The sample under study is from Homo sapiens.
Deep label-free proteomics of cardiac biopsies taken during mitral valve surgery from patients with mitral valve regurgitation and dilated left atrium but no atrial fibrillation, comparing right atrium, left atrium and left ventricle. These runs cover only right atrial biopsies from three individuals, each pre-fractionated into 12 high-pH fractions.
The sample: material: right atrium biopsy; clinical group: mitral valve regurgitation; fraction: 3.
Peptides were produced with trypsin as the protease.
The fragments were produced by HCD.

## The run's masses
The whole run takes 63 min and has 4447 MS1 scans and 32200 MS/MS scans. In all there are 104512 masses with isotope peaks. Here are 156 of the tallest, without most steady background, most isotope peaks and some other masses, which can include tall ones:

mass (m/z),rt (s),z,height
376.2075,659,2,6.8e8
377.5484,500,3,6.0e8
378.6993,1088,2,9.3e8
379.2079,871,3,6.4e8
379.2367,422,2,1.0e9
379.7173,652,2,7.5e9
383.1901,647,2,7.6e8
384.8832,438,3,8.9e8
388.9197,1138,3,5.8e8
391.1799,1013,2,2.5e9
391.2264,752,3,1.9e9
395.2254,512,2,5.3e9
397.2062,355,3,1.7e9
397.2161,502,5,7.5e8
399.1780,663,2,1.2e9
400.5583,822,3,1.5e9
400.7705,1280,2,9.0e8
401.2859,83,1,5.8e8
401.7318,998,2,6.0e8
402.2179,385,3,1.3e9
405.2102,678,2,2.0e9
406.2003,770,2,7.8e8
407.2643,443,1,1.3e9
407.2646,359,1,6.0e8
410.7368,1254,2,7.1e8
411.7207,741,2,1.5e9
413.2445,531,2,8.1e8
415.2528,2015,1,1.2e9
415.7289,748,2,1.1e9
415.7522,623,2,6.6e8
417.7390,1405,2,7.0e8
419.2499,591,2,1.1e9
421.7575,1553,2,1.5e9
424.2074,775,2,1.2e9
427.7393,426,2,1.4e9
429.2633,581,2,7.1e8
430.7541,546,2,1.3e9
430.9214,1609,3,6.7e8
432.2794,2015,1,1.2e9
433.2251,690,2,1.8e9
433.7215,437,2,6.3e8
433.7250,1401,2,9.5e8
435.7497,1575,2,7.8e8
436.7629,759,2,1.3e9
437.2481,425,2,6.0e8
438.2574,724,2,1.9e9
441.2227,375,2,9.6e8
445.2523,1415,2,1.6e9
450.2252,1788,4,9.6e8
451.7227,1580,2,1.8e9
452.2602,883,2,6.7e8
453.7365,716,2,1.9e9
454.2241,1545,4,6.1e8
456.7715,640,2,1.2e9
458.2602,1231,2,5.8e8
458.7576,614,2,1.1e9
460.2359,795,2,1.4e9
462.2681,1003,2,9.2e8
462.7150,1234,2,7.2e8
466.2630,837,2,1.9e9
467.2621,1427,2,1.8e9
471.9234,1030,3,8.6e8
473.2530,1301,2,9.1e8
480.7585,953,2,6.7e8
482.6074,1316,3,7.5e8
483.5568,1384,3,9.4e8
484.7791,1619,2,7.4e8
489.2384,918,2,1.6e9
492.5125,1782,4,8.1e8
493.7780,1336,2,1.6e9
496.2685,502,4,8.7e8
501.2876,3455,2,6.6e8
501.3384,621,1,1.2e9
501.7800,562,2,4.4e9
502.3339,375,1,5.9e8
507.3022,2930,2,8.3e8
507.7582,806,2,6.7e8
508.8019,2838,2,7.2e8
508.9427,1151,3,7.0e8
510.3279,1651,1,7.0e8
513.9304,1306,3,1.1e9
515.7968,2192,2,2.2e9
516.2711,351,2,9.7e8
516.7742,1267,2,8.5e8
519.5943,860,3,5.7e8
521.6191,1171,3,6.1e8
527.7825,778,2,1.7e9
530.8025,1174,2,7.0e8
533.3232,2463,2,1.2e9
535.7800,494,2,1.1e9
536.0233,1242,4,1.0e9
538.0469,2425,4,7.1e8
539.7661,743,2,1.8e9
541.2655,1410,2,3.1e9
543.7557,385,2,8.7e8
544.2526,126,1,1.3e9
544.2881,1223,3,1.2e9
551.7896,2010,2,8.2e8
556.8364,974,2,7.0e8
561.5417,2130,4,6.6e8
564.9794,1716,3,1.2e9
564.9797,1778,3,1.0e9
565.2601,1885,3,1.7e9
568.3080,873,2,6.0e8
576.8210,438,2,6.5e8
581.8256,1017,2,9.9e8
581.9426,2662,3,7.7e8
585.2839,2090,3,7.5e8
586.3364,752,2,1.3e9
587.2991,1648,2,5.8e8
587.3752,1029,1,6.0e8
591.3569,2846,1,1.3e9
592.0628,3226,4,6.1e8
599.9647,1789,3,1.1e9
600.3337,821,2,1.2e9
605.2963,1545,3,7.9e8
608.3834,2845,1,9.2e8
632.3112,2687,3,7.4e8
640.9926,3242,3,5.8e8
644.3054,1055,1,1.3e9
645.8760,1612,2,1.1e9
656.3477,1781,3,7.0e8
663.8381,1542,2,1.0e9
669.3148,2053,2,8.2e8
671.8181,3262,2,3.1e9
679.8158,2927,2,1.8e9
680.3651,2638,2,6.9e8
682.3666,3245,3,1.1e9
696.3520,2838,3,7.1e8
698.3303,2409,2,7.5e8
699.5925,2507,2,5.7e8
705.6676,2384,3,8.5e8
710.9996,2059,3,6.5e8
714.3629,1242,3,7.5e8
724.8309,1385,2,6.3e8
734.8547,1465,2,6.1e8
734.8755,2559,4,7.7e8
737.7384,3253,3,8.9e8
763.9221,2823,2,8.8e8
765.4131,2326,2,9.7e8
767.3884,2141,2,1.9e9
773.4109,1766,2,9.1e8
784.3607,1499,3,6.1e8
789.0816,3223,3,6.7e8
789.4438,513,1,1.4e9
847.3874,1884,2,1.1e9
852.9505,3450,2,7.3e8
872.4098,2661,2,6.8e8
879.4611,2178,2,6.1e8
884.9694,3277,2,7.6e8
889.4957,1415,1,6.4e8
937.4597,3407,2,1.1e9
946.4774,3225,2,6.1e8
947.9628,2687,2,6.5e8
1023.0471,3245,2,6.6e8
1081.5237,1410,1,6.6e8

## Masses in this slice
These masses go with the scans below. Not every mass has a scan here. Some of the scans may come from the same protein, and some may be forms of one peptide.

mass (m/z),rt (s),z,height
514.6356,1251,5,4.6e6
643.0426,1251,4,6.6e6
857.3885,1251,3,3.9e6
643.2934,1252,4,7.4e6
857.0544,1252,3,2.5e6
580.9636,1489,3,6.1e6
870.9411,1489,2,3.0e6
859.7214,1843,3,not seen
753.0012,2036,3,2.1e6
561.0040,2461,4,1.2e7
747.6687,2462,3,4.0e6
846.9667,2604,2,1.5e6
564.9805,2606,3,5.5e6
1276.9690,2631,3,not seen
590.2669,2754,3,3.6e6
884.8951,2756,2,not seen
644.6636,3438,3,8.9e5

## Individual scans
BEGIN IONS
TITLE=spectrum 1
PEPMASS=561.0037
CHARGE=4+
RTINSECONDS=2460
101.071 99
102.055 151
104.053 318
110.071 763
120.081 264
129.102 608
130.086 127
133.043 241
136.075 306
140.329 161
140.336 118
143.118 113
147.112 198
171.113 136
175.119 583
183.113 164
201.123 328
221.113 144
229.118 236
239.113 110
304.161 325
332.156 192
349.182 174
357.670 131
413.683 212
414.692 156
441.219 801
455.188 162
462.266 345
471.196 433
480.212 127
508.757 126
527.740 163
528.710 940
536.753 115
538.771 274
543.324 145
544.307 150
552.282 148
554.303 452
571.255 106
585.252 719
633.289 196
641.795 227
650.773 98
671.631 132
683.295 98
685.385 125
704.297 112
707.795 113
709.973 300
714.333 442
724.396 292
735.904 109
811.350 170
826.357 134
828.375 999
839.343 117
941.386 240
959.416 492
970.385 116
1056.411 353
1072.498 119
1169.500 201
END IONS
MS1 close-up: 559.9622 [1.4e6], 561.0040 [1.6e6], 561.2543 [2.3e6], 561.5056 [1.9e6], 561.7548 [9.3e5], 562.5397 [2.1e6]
Top hit: IDDGHRLC[Carbamidomethyl]SDLMNC[Carbamidomethyl]LHER
Estimated confidence: 99%
From: Protein kinase C and casein kinase substrate in neurons protein 2 (PACSIN2, Q9UNF0)
Peak assignments: 828.375 is y6; 441.219 is y3; 110.071 is imm. H; 585.252 is b10^2+; 175.119 is y1; 959.416 is y7; 554.303 is y4; 714.333 is y5; 201.123 is a2; 304.161 is y2; 104.053 is imm. M; 709.973 is y17^3+; 133.043 is imm. C(cam); 229.118 is b2; 641.795 is b11^2+; 1169.500 is b10; 633.289 is y15^3+; 811.350 is y6-NH3; 527.740 is b9^2+; 414.692 is y6^2+; 102.055 is imm. E; 221.113 is y3^2+; 671.631 is y16^3+; 357.670 is y5^2+; 480.212 is y7^2+; 1072.498 is y8; 536.753 is y8^2+

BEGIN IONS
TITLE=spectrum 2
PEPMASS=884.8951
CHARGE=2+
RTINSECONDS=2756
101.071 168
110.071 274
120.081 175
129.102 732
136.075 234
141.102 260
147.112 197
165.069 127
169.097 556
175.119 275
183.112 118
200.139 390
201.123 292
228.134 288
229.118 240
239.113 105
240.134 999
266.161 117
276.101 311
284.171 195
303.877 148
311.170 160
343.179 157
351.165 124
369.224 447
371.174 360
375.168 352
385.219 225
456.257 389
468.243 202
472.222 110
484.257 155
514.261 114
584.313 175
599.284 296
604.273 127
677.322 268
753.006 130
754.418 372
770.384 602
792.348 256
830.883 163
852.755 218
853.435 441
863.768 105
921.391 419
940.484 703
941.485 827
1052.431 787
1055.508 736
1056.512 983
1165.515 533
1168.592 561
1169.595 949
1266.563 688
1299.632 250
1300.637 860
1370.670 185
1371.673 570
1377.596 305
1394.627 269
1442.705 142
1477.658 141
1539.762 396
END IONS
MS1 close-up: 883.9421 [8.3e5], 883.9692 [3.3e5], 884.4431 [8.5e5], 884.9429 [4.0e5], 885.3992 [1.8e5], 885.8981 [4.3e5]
Top hit: NLM[Oxidation]QTLMEDYETHK
Estimated confidence: 99%
From: PALM2-AKAP2 fusion protein (PALM2AKAP2, Q9Y2D5)
Peak assignments: 1052.431 is y8; 129.102 is y1-H2O; 1266.563 is y10; 1165.515 is y9; 921.391 is y7; 200.139 is a2; 375.168 is b3; 1377.596 is y11-NH3; 228.134 is b2; 110.071 is imm. H; 1394.627 is y11; 677.322 is y5; 792.348 is y6; 136.075 is imm. Y; 385.219 is y3; 147.112 is y1; 284.171 is y2; 101.071 is imm. Q; 311.170 is b3-CH4SO; 1477.658 is y12-CH4SO; 604.273 is b5; 266.161 is y2-H2O; 514.261 is y4

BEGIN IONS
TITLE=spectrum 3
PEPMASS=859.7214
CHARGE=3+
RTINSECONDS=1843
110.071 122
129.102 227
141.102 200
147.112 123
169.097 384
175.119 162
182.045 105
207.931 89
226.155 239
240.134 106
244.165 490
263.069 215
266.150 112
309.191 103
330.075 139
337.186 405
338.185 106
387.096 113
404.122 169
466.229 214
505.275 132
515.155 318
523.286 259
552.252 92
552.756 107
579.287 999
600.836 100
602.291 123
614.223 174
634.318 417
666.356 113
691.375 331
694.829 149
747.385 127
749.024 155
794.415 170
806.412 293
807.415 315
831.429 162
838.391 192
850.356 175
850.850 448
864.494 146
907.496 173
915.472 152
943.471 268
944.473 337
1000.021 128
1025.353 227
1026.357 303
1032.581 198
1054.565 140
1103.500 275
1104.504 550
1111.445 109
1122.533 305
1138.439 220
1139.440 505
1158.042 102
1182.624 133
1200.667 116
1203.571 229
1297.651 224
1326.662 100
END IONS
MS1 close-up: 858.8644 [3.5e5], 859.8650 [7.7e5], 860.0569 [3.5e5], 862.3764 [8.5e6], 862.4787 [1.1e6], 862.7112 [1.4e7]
Top hit: DM[Oxidation]APSHC[Carbamidomethyl]AEHKDQFLQLSQYR
Estimated confidence: 90%
From: GDH/6PGL endoplasmic bifunctional protein (H6PD, O95479)
Peak assignments: 1122.533 is y18^2+; 1297.651 is y10; 263.069 is b2; 838.391 is parent-CH4SO^3+; 907.496 is y7; 794.415 is y6; 175.119 is y1; 1054.565 is y8; 1182.624 is y9; 110.071 is imm. H; 666.356 is y5; 338.185 is y2; 1158.042 is y19^2+

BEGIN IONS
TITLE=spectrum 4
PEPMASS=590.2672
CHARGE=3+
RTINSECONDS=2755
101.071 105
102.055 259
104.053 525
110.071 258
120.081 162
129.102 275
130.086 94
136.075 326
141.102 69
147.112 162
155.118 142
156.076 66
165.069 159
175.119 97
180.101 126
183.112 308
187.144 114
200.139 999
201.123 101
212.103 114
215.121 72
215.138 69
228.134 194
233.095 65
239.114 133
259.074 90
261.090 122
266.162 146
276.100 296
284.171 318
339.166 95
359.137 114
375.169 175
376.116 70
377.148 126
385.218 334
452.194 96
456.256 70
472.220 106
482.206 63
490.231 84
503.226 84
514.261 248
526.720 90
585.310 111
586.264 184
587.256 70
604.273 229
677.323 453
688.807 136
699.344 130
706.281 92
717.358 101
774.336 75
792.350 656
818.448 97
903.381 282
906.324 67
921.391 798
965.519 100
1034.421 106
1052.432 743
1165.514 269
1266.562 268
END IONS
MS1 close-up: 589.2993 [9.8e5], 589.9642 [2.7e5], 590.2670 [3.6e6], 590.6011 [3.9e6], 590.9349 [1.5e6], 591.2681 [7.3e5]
Same neutral mass as scan 2, in a different charge state and at about the same time. The peaks in common include scan 2's y3, y4, y5, y6, y7, y8, y9 and y10.
Top hit: NLM[Oxidation]QTLMEDYETHK
Estimated confidence: 99%
From: PALM2-AKAP2 fusion protein (PALM2AKAP2, Q9Y2D5)
Peak assignments: 200.139 is a2; 921.391 is y7; 1052.432 is y8; 792.350 is y6; 104.053 is imm. M; 677.323 is y5; 385.218 is y3; 136.075 is imm. Y; 284.171 is y2; 276.100 is internal M[Oxidation]Q; 903.381 is y7-H2O; 129.102 is y1-H2O; 1165.514 is y9; 1266.562 is y10; 102.055 is imm. E; 110.071 is imm. H; 514.261 is y4; 604.273 is b5; 228.134 is b2; 586.264 is b5-H2O; 375.169 is b3; 147.112 is y1; 266.162 is y2-H2O; 688.807 is y11-H2O^2+; 239.114 is internal TH; 699.344 is b6-H2O; 377.148 is internal M[Oxidation]QT; 261.090 is internal ME; 187.144 is internal TL-CO; 359.137 is internal M[Oxidation]QT-H2O; 1034.421 is y8-H2O; 101.071 is imm. Q; 717.358 is b6; 452.194 is y7-H2O^2+; 339.166 is y5^2+; 130.086 is y1-NH3; 526.720 is y8^2+; 503.226 is b4; 490.231 is internal LM[Oxidation]QT; 774.336 is y6-H2O; 376.116 is internal MED; 215.138 is internal TL; 233.095 is internal ME-CO

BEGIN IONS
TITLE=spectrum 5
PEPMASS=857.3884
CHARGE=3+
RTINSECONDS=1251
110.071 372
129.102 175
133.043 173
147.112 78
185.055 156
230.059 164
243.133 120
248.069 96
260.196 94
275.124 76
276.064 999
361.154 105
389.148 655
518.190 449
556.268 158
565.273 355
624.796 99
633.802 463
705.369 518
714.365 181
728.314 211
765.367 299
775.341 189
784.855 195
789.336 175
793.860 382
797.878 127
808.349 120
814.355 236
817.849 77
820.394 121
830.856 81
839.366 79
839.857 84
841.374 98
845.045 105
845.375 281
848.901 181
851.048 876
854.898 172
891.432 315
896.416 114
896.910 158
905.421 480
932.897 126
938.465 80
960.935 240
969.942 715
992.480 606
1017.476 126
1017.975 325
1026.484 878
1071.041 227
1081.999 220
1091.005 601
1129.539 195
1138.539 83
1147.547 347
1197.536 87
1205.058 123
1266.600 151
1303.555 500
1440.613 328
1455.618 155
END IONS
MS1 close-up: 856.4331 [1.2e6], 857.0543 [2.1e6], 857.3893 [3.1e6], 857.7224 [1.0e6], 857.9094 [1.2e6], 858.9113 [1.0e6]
Top hit: C[Carbamidomethyl]DLELETNGRDHHTADLC[Carbamidomethyl]REK via the M+1 peak
Estimated confidence: 98%
From: Protein-glutamine gamma-glutamyltransferase 2 (TGM2, P21980)
Peak assignments: 276.064 is b2; 1026.484 is y17^2+; 851.048 is parent-H2O^3+; 969.942 is y16^2+; 389.148 is b3; 992.480 is y8; 1091.005 is y18^2+; 705.369 is y5; 1303.555 is b11; 905.421 is y15^2+; 633.802 is y10^2+; 518.190 is b4; 110.071 is imm. H; 565.273 is y9^2+; 1147.547 is y19^2+; 1440.613 is b12; 1017.975 is y17-NH3^2+; 891.432 is y7; 765.367 is y19^3+; 960.935 is y16-H2O^2+; 1081.999 is y18-H2O^2+; 1129.539 is y9; 129.102 is y1-H2O; 789.336 is b13^2+; 133.043 is a1; 854.898 is y14^2+; 896.910 is y15-NH3^2+; 556.268 is y9-H2O^2+; 1266.600 is y10; 797.878 is y13^2+; 1017.476 is y17-H2O^2+; 932.897 is b16^2+; 1205.058 is y20^2+; 820.394 is y6; 243.133 is internal LE; 896.416 is y15-H2O^2+; 361.154 is a3; 624.796 is y10-H2O^2+; 248.069 is a2; 839.857 is b14^2+; 1138.539 is y19-H2O^2+; 830.856 is b14-H2O^2+; 147.112 is y1; 275.124 is internal HH

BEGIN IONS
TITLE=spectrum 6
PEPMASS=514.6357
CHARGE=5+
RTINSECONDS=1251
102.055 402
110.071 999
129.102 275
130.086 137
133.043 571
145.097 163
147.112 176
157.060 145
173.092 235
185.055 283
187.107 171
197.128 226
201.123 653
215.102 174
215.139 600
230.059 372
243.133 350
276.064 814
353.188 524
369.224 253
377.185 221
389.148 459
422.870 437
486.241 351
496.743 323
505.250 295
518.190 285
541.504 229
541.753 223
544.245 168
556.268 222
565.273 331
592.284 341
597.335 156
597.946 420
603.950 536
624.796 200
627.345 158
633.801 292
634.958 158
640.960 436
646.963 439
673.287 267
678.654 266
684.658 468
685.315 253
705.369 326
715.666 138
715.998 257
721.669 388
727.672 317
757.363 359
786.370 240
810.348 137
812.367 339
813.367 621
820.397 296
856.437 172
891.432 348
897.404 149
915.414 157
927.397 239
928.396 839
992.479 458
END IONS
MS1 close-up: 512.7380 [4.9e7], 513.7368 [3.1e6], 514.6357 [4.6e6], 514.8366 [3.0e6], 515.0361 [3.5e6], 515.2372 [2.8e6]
Top hit: C[Carbamidomethyl]DLELETNGRDHHTADLC[Carbamidomethyl]REK
Estimated confidence: 99%
From: Protein-glutamine gamma-glutamyltransferase 2 (TGM2, P21980)
Peak assignments: 110.071 is imm. H; 276.064 is b2; 215.139 is internal LE-CO; 133.043 is a1; 603.950 is y15^3+; 353.188 is y5^2+; 684.658 is y17^3+; 389.148 is b3; 992.479 is y8; 646.963 is y16^3+; 422.870 is y10^3+; 102.055 is imm. E; 243.133 is internal LE; 891.432 is y7; 592.284 is y4; 565.273 is y9^2+; 705.369 is y5; 496.743 is y8^2+; 727.672 is y18^3+; 820.397 is y6; 633.801 is y10^2+; 518.190 is b4; 129.102 is y1-H2O; 173.092 is internal TA; 556.268 is y9-H2O^2+; 377.185 is y9^3+; 624.796 is y10-H2O^2+; 147.112 is y1; 145.097 is internal TA-CO; 130.086 is y1-NH3

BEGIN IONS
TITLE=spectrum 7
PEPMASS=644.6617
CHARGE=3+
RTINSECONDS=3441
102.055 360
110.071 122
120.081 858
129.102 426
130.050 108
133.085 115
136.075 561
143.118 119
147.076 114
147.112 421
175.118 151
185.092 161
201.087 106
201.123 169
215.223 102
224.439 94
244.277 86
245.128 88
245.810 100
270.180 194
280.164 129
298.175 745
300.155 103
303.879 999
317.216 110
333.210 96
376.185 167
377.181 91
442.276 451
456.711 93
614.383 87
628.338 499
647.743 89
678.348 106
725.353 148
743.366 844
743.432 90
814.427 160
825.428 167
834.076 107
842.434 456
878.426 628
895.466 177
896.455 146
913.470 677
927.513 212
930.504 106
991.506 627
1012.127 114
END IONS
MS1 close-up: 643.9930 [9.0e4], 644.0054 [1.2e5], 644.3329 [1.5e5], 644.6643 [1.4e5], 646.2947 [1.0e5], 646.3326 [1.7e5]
Top hit: unidentified

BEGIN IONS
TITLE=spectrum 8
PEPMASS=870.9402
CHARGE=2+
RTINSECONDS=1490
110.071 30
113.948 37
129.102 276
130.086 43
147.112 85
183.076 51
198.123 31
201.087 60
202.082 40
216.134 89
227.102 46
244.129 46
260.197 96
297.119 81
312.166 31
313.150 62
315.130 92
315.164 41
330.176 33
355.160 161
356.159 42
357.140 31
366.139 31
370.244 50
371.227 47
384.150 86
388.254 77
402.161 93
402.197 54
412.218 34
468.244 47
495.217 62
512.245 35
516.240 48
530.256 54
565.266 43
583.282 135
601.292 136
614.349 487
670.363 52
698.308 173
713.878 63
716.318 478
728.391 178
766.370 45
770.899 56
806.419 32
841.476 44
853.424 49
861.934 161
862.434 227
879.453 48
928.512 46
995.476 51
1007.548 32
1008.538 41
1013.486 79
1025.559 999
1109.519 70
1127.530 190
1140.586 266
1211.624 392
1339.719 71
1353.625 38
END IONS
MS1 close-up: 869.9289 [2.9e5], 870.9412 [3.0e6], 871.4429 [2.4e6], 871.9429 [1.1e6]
Top hit: EANSKADPSLNPEQLK
Estimated confidence: 99%
From: Protein kinase C and casein kinase substrate in neurons protein 2 (PACSIN2, Q9UNF0)
Peak assignments: 1025.559 is y9; 614.349 is y5; 716.318 is b7; 1211.624 is y11; 129.102 is y1-H2O; 1140.586 is y10; 862.434 is parent-NH3^2+; 1127.530 is b11; 728.391 is y6; 698.308 is b7-H2O; 861.934 is parent-H2O^2+; 355.160 is internal PEQ; 601.292 is b6; 583.282 is b6-H2O; 260.197 is y2; 402.161 is b4; 315.130 is b3; 216.134 is internal SK; 384.150 is b4-H2O; 147.112 is y1; 297.119 is b3-H2O; 1013.486 is b10; 388.254 is y3; 1339.719 is y12; 1109.519 is b11-H2O; 713.878 is y13^2+; 201.087 is b2; 770.899 is y14^2+; 530.256 is b5; 402.197 is internal SKAD; 670.363 is y12^2+; 183.076 is b2-H2O; 995.476 is b10-H2O; 370.244 is y3-H2O; 468.244 is internal PEQL; 371.227 is y3-NH3; 928.512 is y8; 227.102 is internal PE; 841.476 is y7; 130.086 is y1-NH3; 1008.538 is y9-NH3; 315.164 is internal KAD; 202.082 is internal NS; 1353.625 is b13; 512.245 is b5-H2O; 412.218 is internal KADP; 330.176 is internal NSK; 806.419 is y15^2+; 1007.548 is y9-H2O; 198.123 is internal SK-H2O; 312.166 is internal NSK-H2O

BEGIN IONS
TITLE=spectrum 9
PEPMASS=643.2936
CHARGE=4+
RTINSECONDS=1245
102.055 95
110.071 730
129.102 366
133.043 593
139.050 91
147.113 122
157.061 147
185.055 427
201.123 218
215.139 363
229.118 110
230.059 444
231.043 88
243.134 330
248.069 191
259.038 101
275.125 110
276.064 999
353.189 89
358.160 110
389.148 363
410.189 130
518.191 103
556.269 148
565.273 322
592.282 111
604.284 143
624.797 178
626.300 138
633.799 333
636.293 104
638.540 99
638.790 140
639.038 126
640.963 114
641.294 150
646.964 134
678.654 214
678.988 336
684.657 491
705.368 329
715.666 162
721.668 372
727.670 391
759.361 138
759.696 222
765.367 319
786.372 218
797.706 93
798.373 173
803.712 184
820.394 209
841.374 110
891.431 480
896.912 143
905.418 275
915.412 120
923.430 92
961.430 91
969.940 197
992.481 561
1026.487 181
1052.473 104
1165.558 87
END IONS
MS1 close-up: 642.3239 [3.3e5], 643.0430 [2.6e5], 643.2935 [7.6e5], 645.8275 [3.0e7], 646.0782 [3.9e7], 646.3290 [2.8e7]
Top hit: C[Carbamidomethyl]DLELETNGRDHHTADLC[Carbamidomethyl]REK via the M+1 peak
Estimated confidence: 99%
From: Protein-glutamine gamma-glutamyltransferase 2 (TGM2, P21980)
Peak assignments: 276.064 is b2; 110.071 is imm. H; 133.043 is a1; 992.481 is y8; 684.657 is y17^3+; 891.431 is y7; 727.670 is y18^3+; 129.102 is y1-H2O; 389.148 is b3; 215.139 is internal LE-CO; 633.799 is y10^2+; 243.134 is internal LE; 705.368 is y5; 565.273 is y9^2+; 765.367 is y19^3+; 905.418 is y15^2+; 201.123 is internal DL-CO; 820.394 is y6; 969.940 is y16^2+; 248.069 is a2; 803.712 is y20^3+; 1026.487 is y17^2+; 624.797 is y10-H2O^2+; 556.269 is y9-H2O^2+; 896.912 is y15-NH3^2+; 638.790 is parent-NH3^4+; 646.964 is y16^3+; 639.038 is parent-NH3^4+ iso1; 147.113 is y1; 592.282 is y4; 275.125 is internal HH; 229.118 is internal DL; 358.160 is internal DLE; 518.191 is b4; 638.540 is parent-H2O^4+; 102.055 is imm. E; 961.430 is y16-NH3^2+; 353.189 is y5^2+

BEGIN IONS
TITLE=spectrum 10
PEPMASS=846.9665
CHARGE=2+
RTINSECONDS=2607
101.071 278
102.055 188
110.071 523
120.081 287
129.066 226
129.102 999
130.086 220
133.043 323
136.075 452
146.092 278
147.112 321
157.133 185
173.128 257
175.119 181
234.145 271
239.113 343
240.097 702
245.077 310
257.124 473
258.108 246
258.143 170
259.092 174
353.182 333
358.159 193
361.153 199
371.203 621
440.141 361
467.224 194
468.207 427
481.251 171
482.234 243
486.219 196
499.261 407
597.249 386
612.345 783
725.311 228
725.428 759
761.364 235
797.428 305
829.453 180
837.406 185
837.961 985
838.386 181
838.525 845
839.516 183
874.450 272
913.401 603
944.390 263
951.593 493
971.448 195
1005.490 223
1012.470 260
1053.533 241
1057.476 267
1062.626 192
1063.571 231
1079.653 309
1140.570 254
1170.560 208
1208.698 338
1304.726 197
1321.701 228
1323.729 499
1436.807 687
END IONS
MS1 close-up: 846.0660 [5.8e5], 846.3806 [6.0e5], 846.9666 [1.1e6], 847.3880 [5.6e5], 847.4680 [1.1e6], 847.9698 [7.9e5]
Top hit: QQLDEQILLLQHSK
Estimated confidence: 99%
From: PALM2-AKAP2 fusion protein (PALM2AKAP2, Q9Y2D5)
Peak assignments: 129.102 is y1-H2O; 837.961 is parent-H2O^2+; 612.345 is y5; 725.428 is y6; 240.097 is b2-NH3; 1436.807 is y12; 371.203 is y3; 110.071 is imm. H; 1323.729 is y11; 951.593 is y8; 257.124 is b2; 468.207 is b4-NH3; 499.261 is y4; 597.249 is b5-NH3; 239.113 is b2-H2O; 1208.698 is y10; 353.182 is b3-NH3; 147.112 is y1; 245.077 is internal DE; 1079.653 is y9; 101.071 is a1; 234.145 is y2; 258.108 is internal EQ; 482.234 is y4-NH3; 1063.571 is b9-H2O; 725.311 is b6-NH3; 130.086 is y1-NH3; 1304.726 is b11-H2O; 486.219 is internal QLDE; 467.224 is b4-H2O; 358.159 is internal LDE; 1062.626 is y9-NH3; 102.055 is imm. E; 837.406 is b7-H2O; 838.386 is b7-NH3; 481.251 is y4-H2O

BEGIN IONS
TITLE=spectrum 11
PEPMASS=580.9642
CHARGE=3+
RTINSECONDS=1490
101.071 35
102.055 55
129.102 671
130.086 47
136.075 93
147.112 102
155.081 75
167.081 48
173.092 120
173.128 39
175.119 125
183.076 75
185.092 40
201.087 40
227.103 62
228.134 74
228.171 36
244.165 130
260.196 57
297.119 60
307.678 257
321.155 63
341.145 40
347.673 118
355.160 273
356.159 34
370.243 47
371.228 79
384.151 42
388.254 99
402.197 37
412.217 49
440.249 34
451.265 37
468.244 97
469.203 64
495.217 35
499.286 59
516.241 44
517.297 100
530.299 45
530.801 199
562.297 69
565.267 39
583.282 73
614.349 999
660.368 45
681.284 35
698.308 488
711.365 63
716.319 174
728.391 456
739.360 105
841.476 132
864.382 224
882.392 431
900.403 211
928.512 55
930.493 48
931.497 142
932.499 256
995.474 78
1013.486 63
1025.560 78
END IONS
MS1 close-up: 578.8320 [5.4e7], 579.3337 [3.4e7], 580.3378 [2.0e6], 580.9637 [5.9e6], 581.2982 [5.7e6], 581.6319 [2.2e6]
Same neutral mass as scan 8, at another charge and at about the same time. Shared peaks include scan 8's y1, y2, y3, y5, y6, y7, y8 and y9.
Top hit: EANSKADPSLNPEQLK
Estimated confidence: 99%
From: Protein kinase C and casein kinase substrate in neurons protein 2 (PACSIN2, Q9UNF0)
Peak assignments: 614.349 is y5; 129.102 is y1-H2O; 698.308 is b7-H2O; 728.391 is y6; 882.392 is b9-H2O; 355.160 is internal PEQ; 307.678 is y5^2+; 900.403 is b9; 716.319 is b7; 841.476 is y7; 173.092 is a2; 147.112 is y1; 517.297 is y4; 388.254 is y3; 468.244 is internal PEQL; 371.228 is y3-NH3; 995.474 is b10-H2O; 1025.560 is y9; 183.076 is b2-H2O; 228.134 is internal LN; 583.282 is b6-H2O; 469.203 is internal NPEQ; 1013.486 is b10; 711.365 is y6-NH3; 227.103 is internal PE; 297.119 is b3-H2O; 499.286 is y4-H2O; 260.196 is y2; 928.512 is y8; 102.055 is a1; 412.217 is internal KADP; 167.081 is internal PS-H2O; 130.086 is y1-NH3; 370.243 is y3-H2O; 384.151 is b4-H2O; 341.145 is internal NPE; 185.092 is internal PS; 201.087 is b2; 402.197 is internal SKAD; 101.071 is imm. Q

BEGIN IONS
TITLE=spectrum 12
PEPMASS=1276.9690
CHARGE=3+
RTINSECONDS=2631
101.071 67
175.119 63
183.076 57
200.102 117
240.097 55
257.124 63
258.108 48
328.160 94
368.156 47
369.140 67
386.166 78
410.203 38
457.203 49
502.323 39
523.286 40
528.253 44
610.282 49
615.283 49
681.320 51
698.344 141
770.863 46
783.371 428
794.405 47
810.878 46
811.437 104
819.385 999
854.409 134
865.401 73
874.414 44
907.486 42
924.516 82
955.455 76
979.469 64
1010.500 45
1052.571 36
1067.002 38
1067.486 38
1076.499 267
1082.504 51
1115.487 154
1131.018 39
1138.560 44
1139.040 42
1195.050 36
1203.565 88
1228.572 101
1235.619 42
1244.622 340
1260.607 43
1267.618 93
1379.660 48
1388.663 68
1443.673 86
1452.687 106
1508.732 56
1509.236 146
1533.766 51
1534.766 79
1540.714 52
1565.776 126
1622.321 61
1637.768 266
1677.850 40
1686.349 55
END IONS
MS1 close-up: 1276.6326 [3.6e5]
Top hit: AQQEQLLLQKQ[Deamidated]LQQQQQQPPSQLC[Carbamidomethyl]TAPASSHER via the M+1 peak
Estimated confidence: 15%
Lower-ranked matches: AQQEQLLLQKQLQQQQQQ[Deamidated]PPSQLC[Carbamidomethyl]TAPASSHER via the M+1 peak (confidence 15%); AQQEQLLLQKQLQ[Deamidated]QQQQQPPSQLC[Carbamidomethyl]TAPASSHER via the M+1 peak (confidence 10%); AQQEQLLLQKQLQQ[Deamidated]QQQQPPSQLC[Carbamidomethyl]TAPASSHER via the M+1 peak (confidence 10%)
From: PALM2-AKAP2 fusion protein (PALM2AKAP2, Q9Y2D5), if the peptide is right
Peak assignments for the first candidate: 819.385 is y15^2+; 783.371 is y7; 1637.768 is y15; 1115.487 is y10; 1509.236 is y26^2+; 698.344 is b6; 854.409 is y8; 1565.776 is y27^2+; 200.102 is b2; 1452.687 is y25^2+; 811.437 is b7; 1228.572 is y11; 328.160 is b3; 1203.565 is y21^2+; 1443.673 is y13; 924.516 is b8; 386.166 is internal QQE; 955.455 is y9; 1388.663 is y24^2+; 101.071 is imm. Q; 257.124 is internal QQ; 175.119 is y1; 1622.321 is y28^2+; 183.076 is b2-NH3; 1686.349 is y29^2+; 240.097 is internal QE-H2O; 1540.714 is y14; 681.320 is b6-NH3; 615.283 is y5; 457.203 is b4; 258.108 is internal QE; 1379.660 is y24-H2O^2+; 794.405 is b7-NH3; 368.156 is internal QQE-H2O; 770.863 is y14^2+; 810.878 is y15-NH3^2+; 528.253 is y4; 874.414 is y16-H2O^2+; 907.486 is b8-NH3; 523.286 is internal PPSQL; 1677.850 is y29-NH3^2+; 1131.018 is y20-NH3^2+; 410.203 is internal QPPS; 1052.571 is b9; 1195.050 is y21-NH3^2+

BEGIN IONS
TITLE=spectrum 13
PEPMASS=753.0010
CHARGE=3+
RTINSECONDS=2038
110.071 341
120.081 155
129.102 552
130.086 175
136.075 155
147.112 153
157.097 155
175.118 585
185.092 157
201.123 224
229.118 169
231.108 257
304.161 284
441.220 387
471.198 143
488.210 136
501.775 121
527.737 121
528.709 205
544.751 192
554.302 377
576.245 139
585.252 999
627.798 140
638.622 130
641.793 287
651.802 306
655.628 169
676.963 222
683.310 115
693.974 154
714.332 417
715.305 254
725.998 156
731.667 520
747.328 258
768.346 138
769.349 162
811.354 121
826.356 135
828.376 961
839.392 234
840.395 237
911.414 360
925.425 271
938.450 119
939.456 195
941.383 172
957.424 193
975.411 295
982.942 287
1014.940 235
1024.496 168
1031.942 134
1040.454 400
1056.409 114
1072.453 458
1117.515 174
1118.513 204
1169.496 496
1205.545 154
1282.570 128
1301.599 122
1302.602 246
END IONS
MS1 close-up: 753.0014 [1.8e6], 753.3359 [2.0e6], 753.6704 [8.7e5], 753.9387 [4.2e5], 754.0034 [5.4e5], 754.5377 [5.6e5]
Compared with scan 1, this peptide measures about 16.00 Da heavier. Recurring here: scan 1's b10^2+, b11^2+, y1, y2, y3, y4, y5 and y6. Shifted by that mass, divided by the ion's charge: that scan's y7 to 975.411, y7^2+ to 488.210, y8^2+ to 544.751, y15^3+ to 638.622, y16^3+ to 676.963.
Top hit: IDDGHRLC[Carbamidomethyl]SDLM[Oxidation]NC[Carbamidomethyl]LHER
Estimated confidence: 99%
From: Protein kinase C and casein kinase substrate in neurons protein 2 (PACSIN2, Q9UNF0)
Peak assignments: 585.252 is b10^2+; 828.376 is y6; 175.118 is y1; 731.667 is parent-CH4SO^3+; 1169.496 is b10; 1072.453 is y17^2+; 714.332 is y5; 1040.454 is y17-CH4SO^2+; 441.220 is y3; 554.302 is y4; 911.414 is y7-CH4SO; 110.071 is imm. H; 975.411 is y7; 641.793 is b11^2+; 982.942 is y16-CH4SO^2+; 304.161 is y2; 925.425 is y15-CH4SO^2+; 747.328 is parent-NH3^3+; 715.305 is b12^2+; 1014.940 is y16^2+; 201.123 is a2; 676.963 is y16^3+; 957.424 is y15^2+; 544.751 is y8^2+; 229.118 is b2; 1024.496 is y8-CH4SO; 576.245 is b10-H2O^2+; 488.210 is y7^2+; 638.622 is y15^3+; 1282.570 is b11; 811.354 is y6-NH3; 527.737 is b9^2+

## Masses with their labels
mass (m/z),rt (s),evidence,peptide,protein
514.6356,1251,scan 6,C[Carbamidomethyl]DLELETNGRDHHTADLC[Carbamidomethyl]REK,TGM2
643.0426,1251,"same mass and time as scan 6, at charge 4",C[Carbamidomethyl]DLELETNGRDHHTADLC[Carbamidomethyl]REK,TGM2
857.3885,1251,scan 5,C[Carbamidomethyl]DLELETNGRDHHTADLC[Carbamidomethyl]REK via the M+1 peak,TGM2
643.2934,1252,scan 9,C[Carbamidomethyl]DLELETNGRDHHTADLC[Carbamidomethyl]REK via the M+1 peak,TGM2
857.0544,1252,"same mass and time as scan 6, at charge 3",C[Carbamidomethyl]DLELETNGRDHHTADLC[Carbamidomethyl]REK,TGM2
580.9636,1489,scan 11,EANSKADPSLNPEQLK,PACSIN2
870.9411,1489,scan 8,EANSKADPSLNPEQLK,PACSIN2
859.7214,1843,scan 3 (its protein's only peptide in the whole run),DM[Oxidation]APSHC[Carbamidomethyl]AEHKDQFLQLSQYR,H6PD (rests on one peptide)
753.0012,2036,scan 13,IDDGHRLC[Carbamidomethyl]SDLM[Oxidation]NC[Carbamidomethyl]LHER,PACSIN2
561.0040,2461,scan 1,IDDGHRLC[Carbamidomethyl]SDLMNC[Carbamidomethyl]LHER,PACSIN2
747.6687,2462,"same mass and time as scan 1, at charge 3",IDDGHRLC[Carbamidomethyl]SDLMNC[Carbamidomethyl]LHER,PACSIN2
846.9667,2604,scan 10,QQLDEQILLLQHSK,PALM2AKAP2
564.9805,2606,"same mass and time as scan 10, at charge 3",QQLDEQILLLQHSK,PALM2AKAP2
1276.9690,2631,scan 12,AQQEQLLLQKQ[Deamidated]LQQQQQQPPSQLC[Carbamidomethyl]TAPASSHER via the M+1 peak (only a guess),"PALM2AKAP2, if the peptide is right"
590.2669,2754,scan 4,NLM[Oxidation]QTLMEDYETHK,PALM2AKAP2
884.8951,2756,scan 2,NLM[Oxidation]QTLMEDYETHK,PALM2AKAP2
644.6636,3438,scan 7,unassigned,-

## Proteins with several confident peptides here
- Scans 1, 8, 11 and 13: 2 peptides of Protein kinase C and casein kinase substrate in neurons protein 2 (PACSIN2, Q9UNF0). These scans cover residues 31-48 and 173-188 of its 486 residues.
- Scans 2, 4 and 10: 2 peptides of PALM2-AKAP2 fusion protein (PALM2AKAP2, Q9Y2D5). These scans cover residues 29-42 and 1034-1047 of its 1103 residues. Scan 12 may belong here too.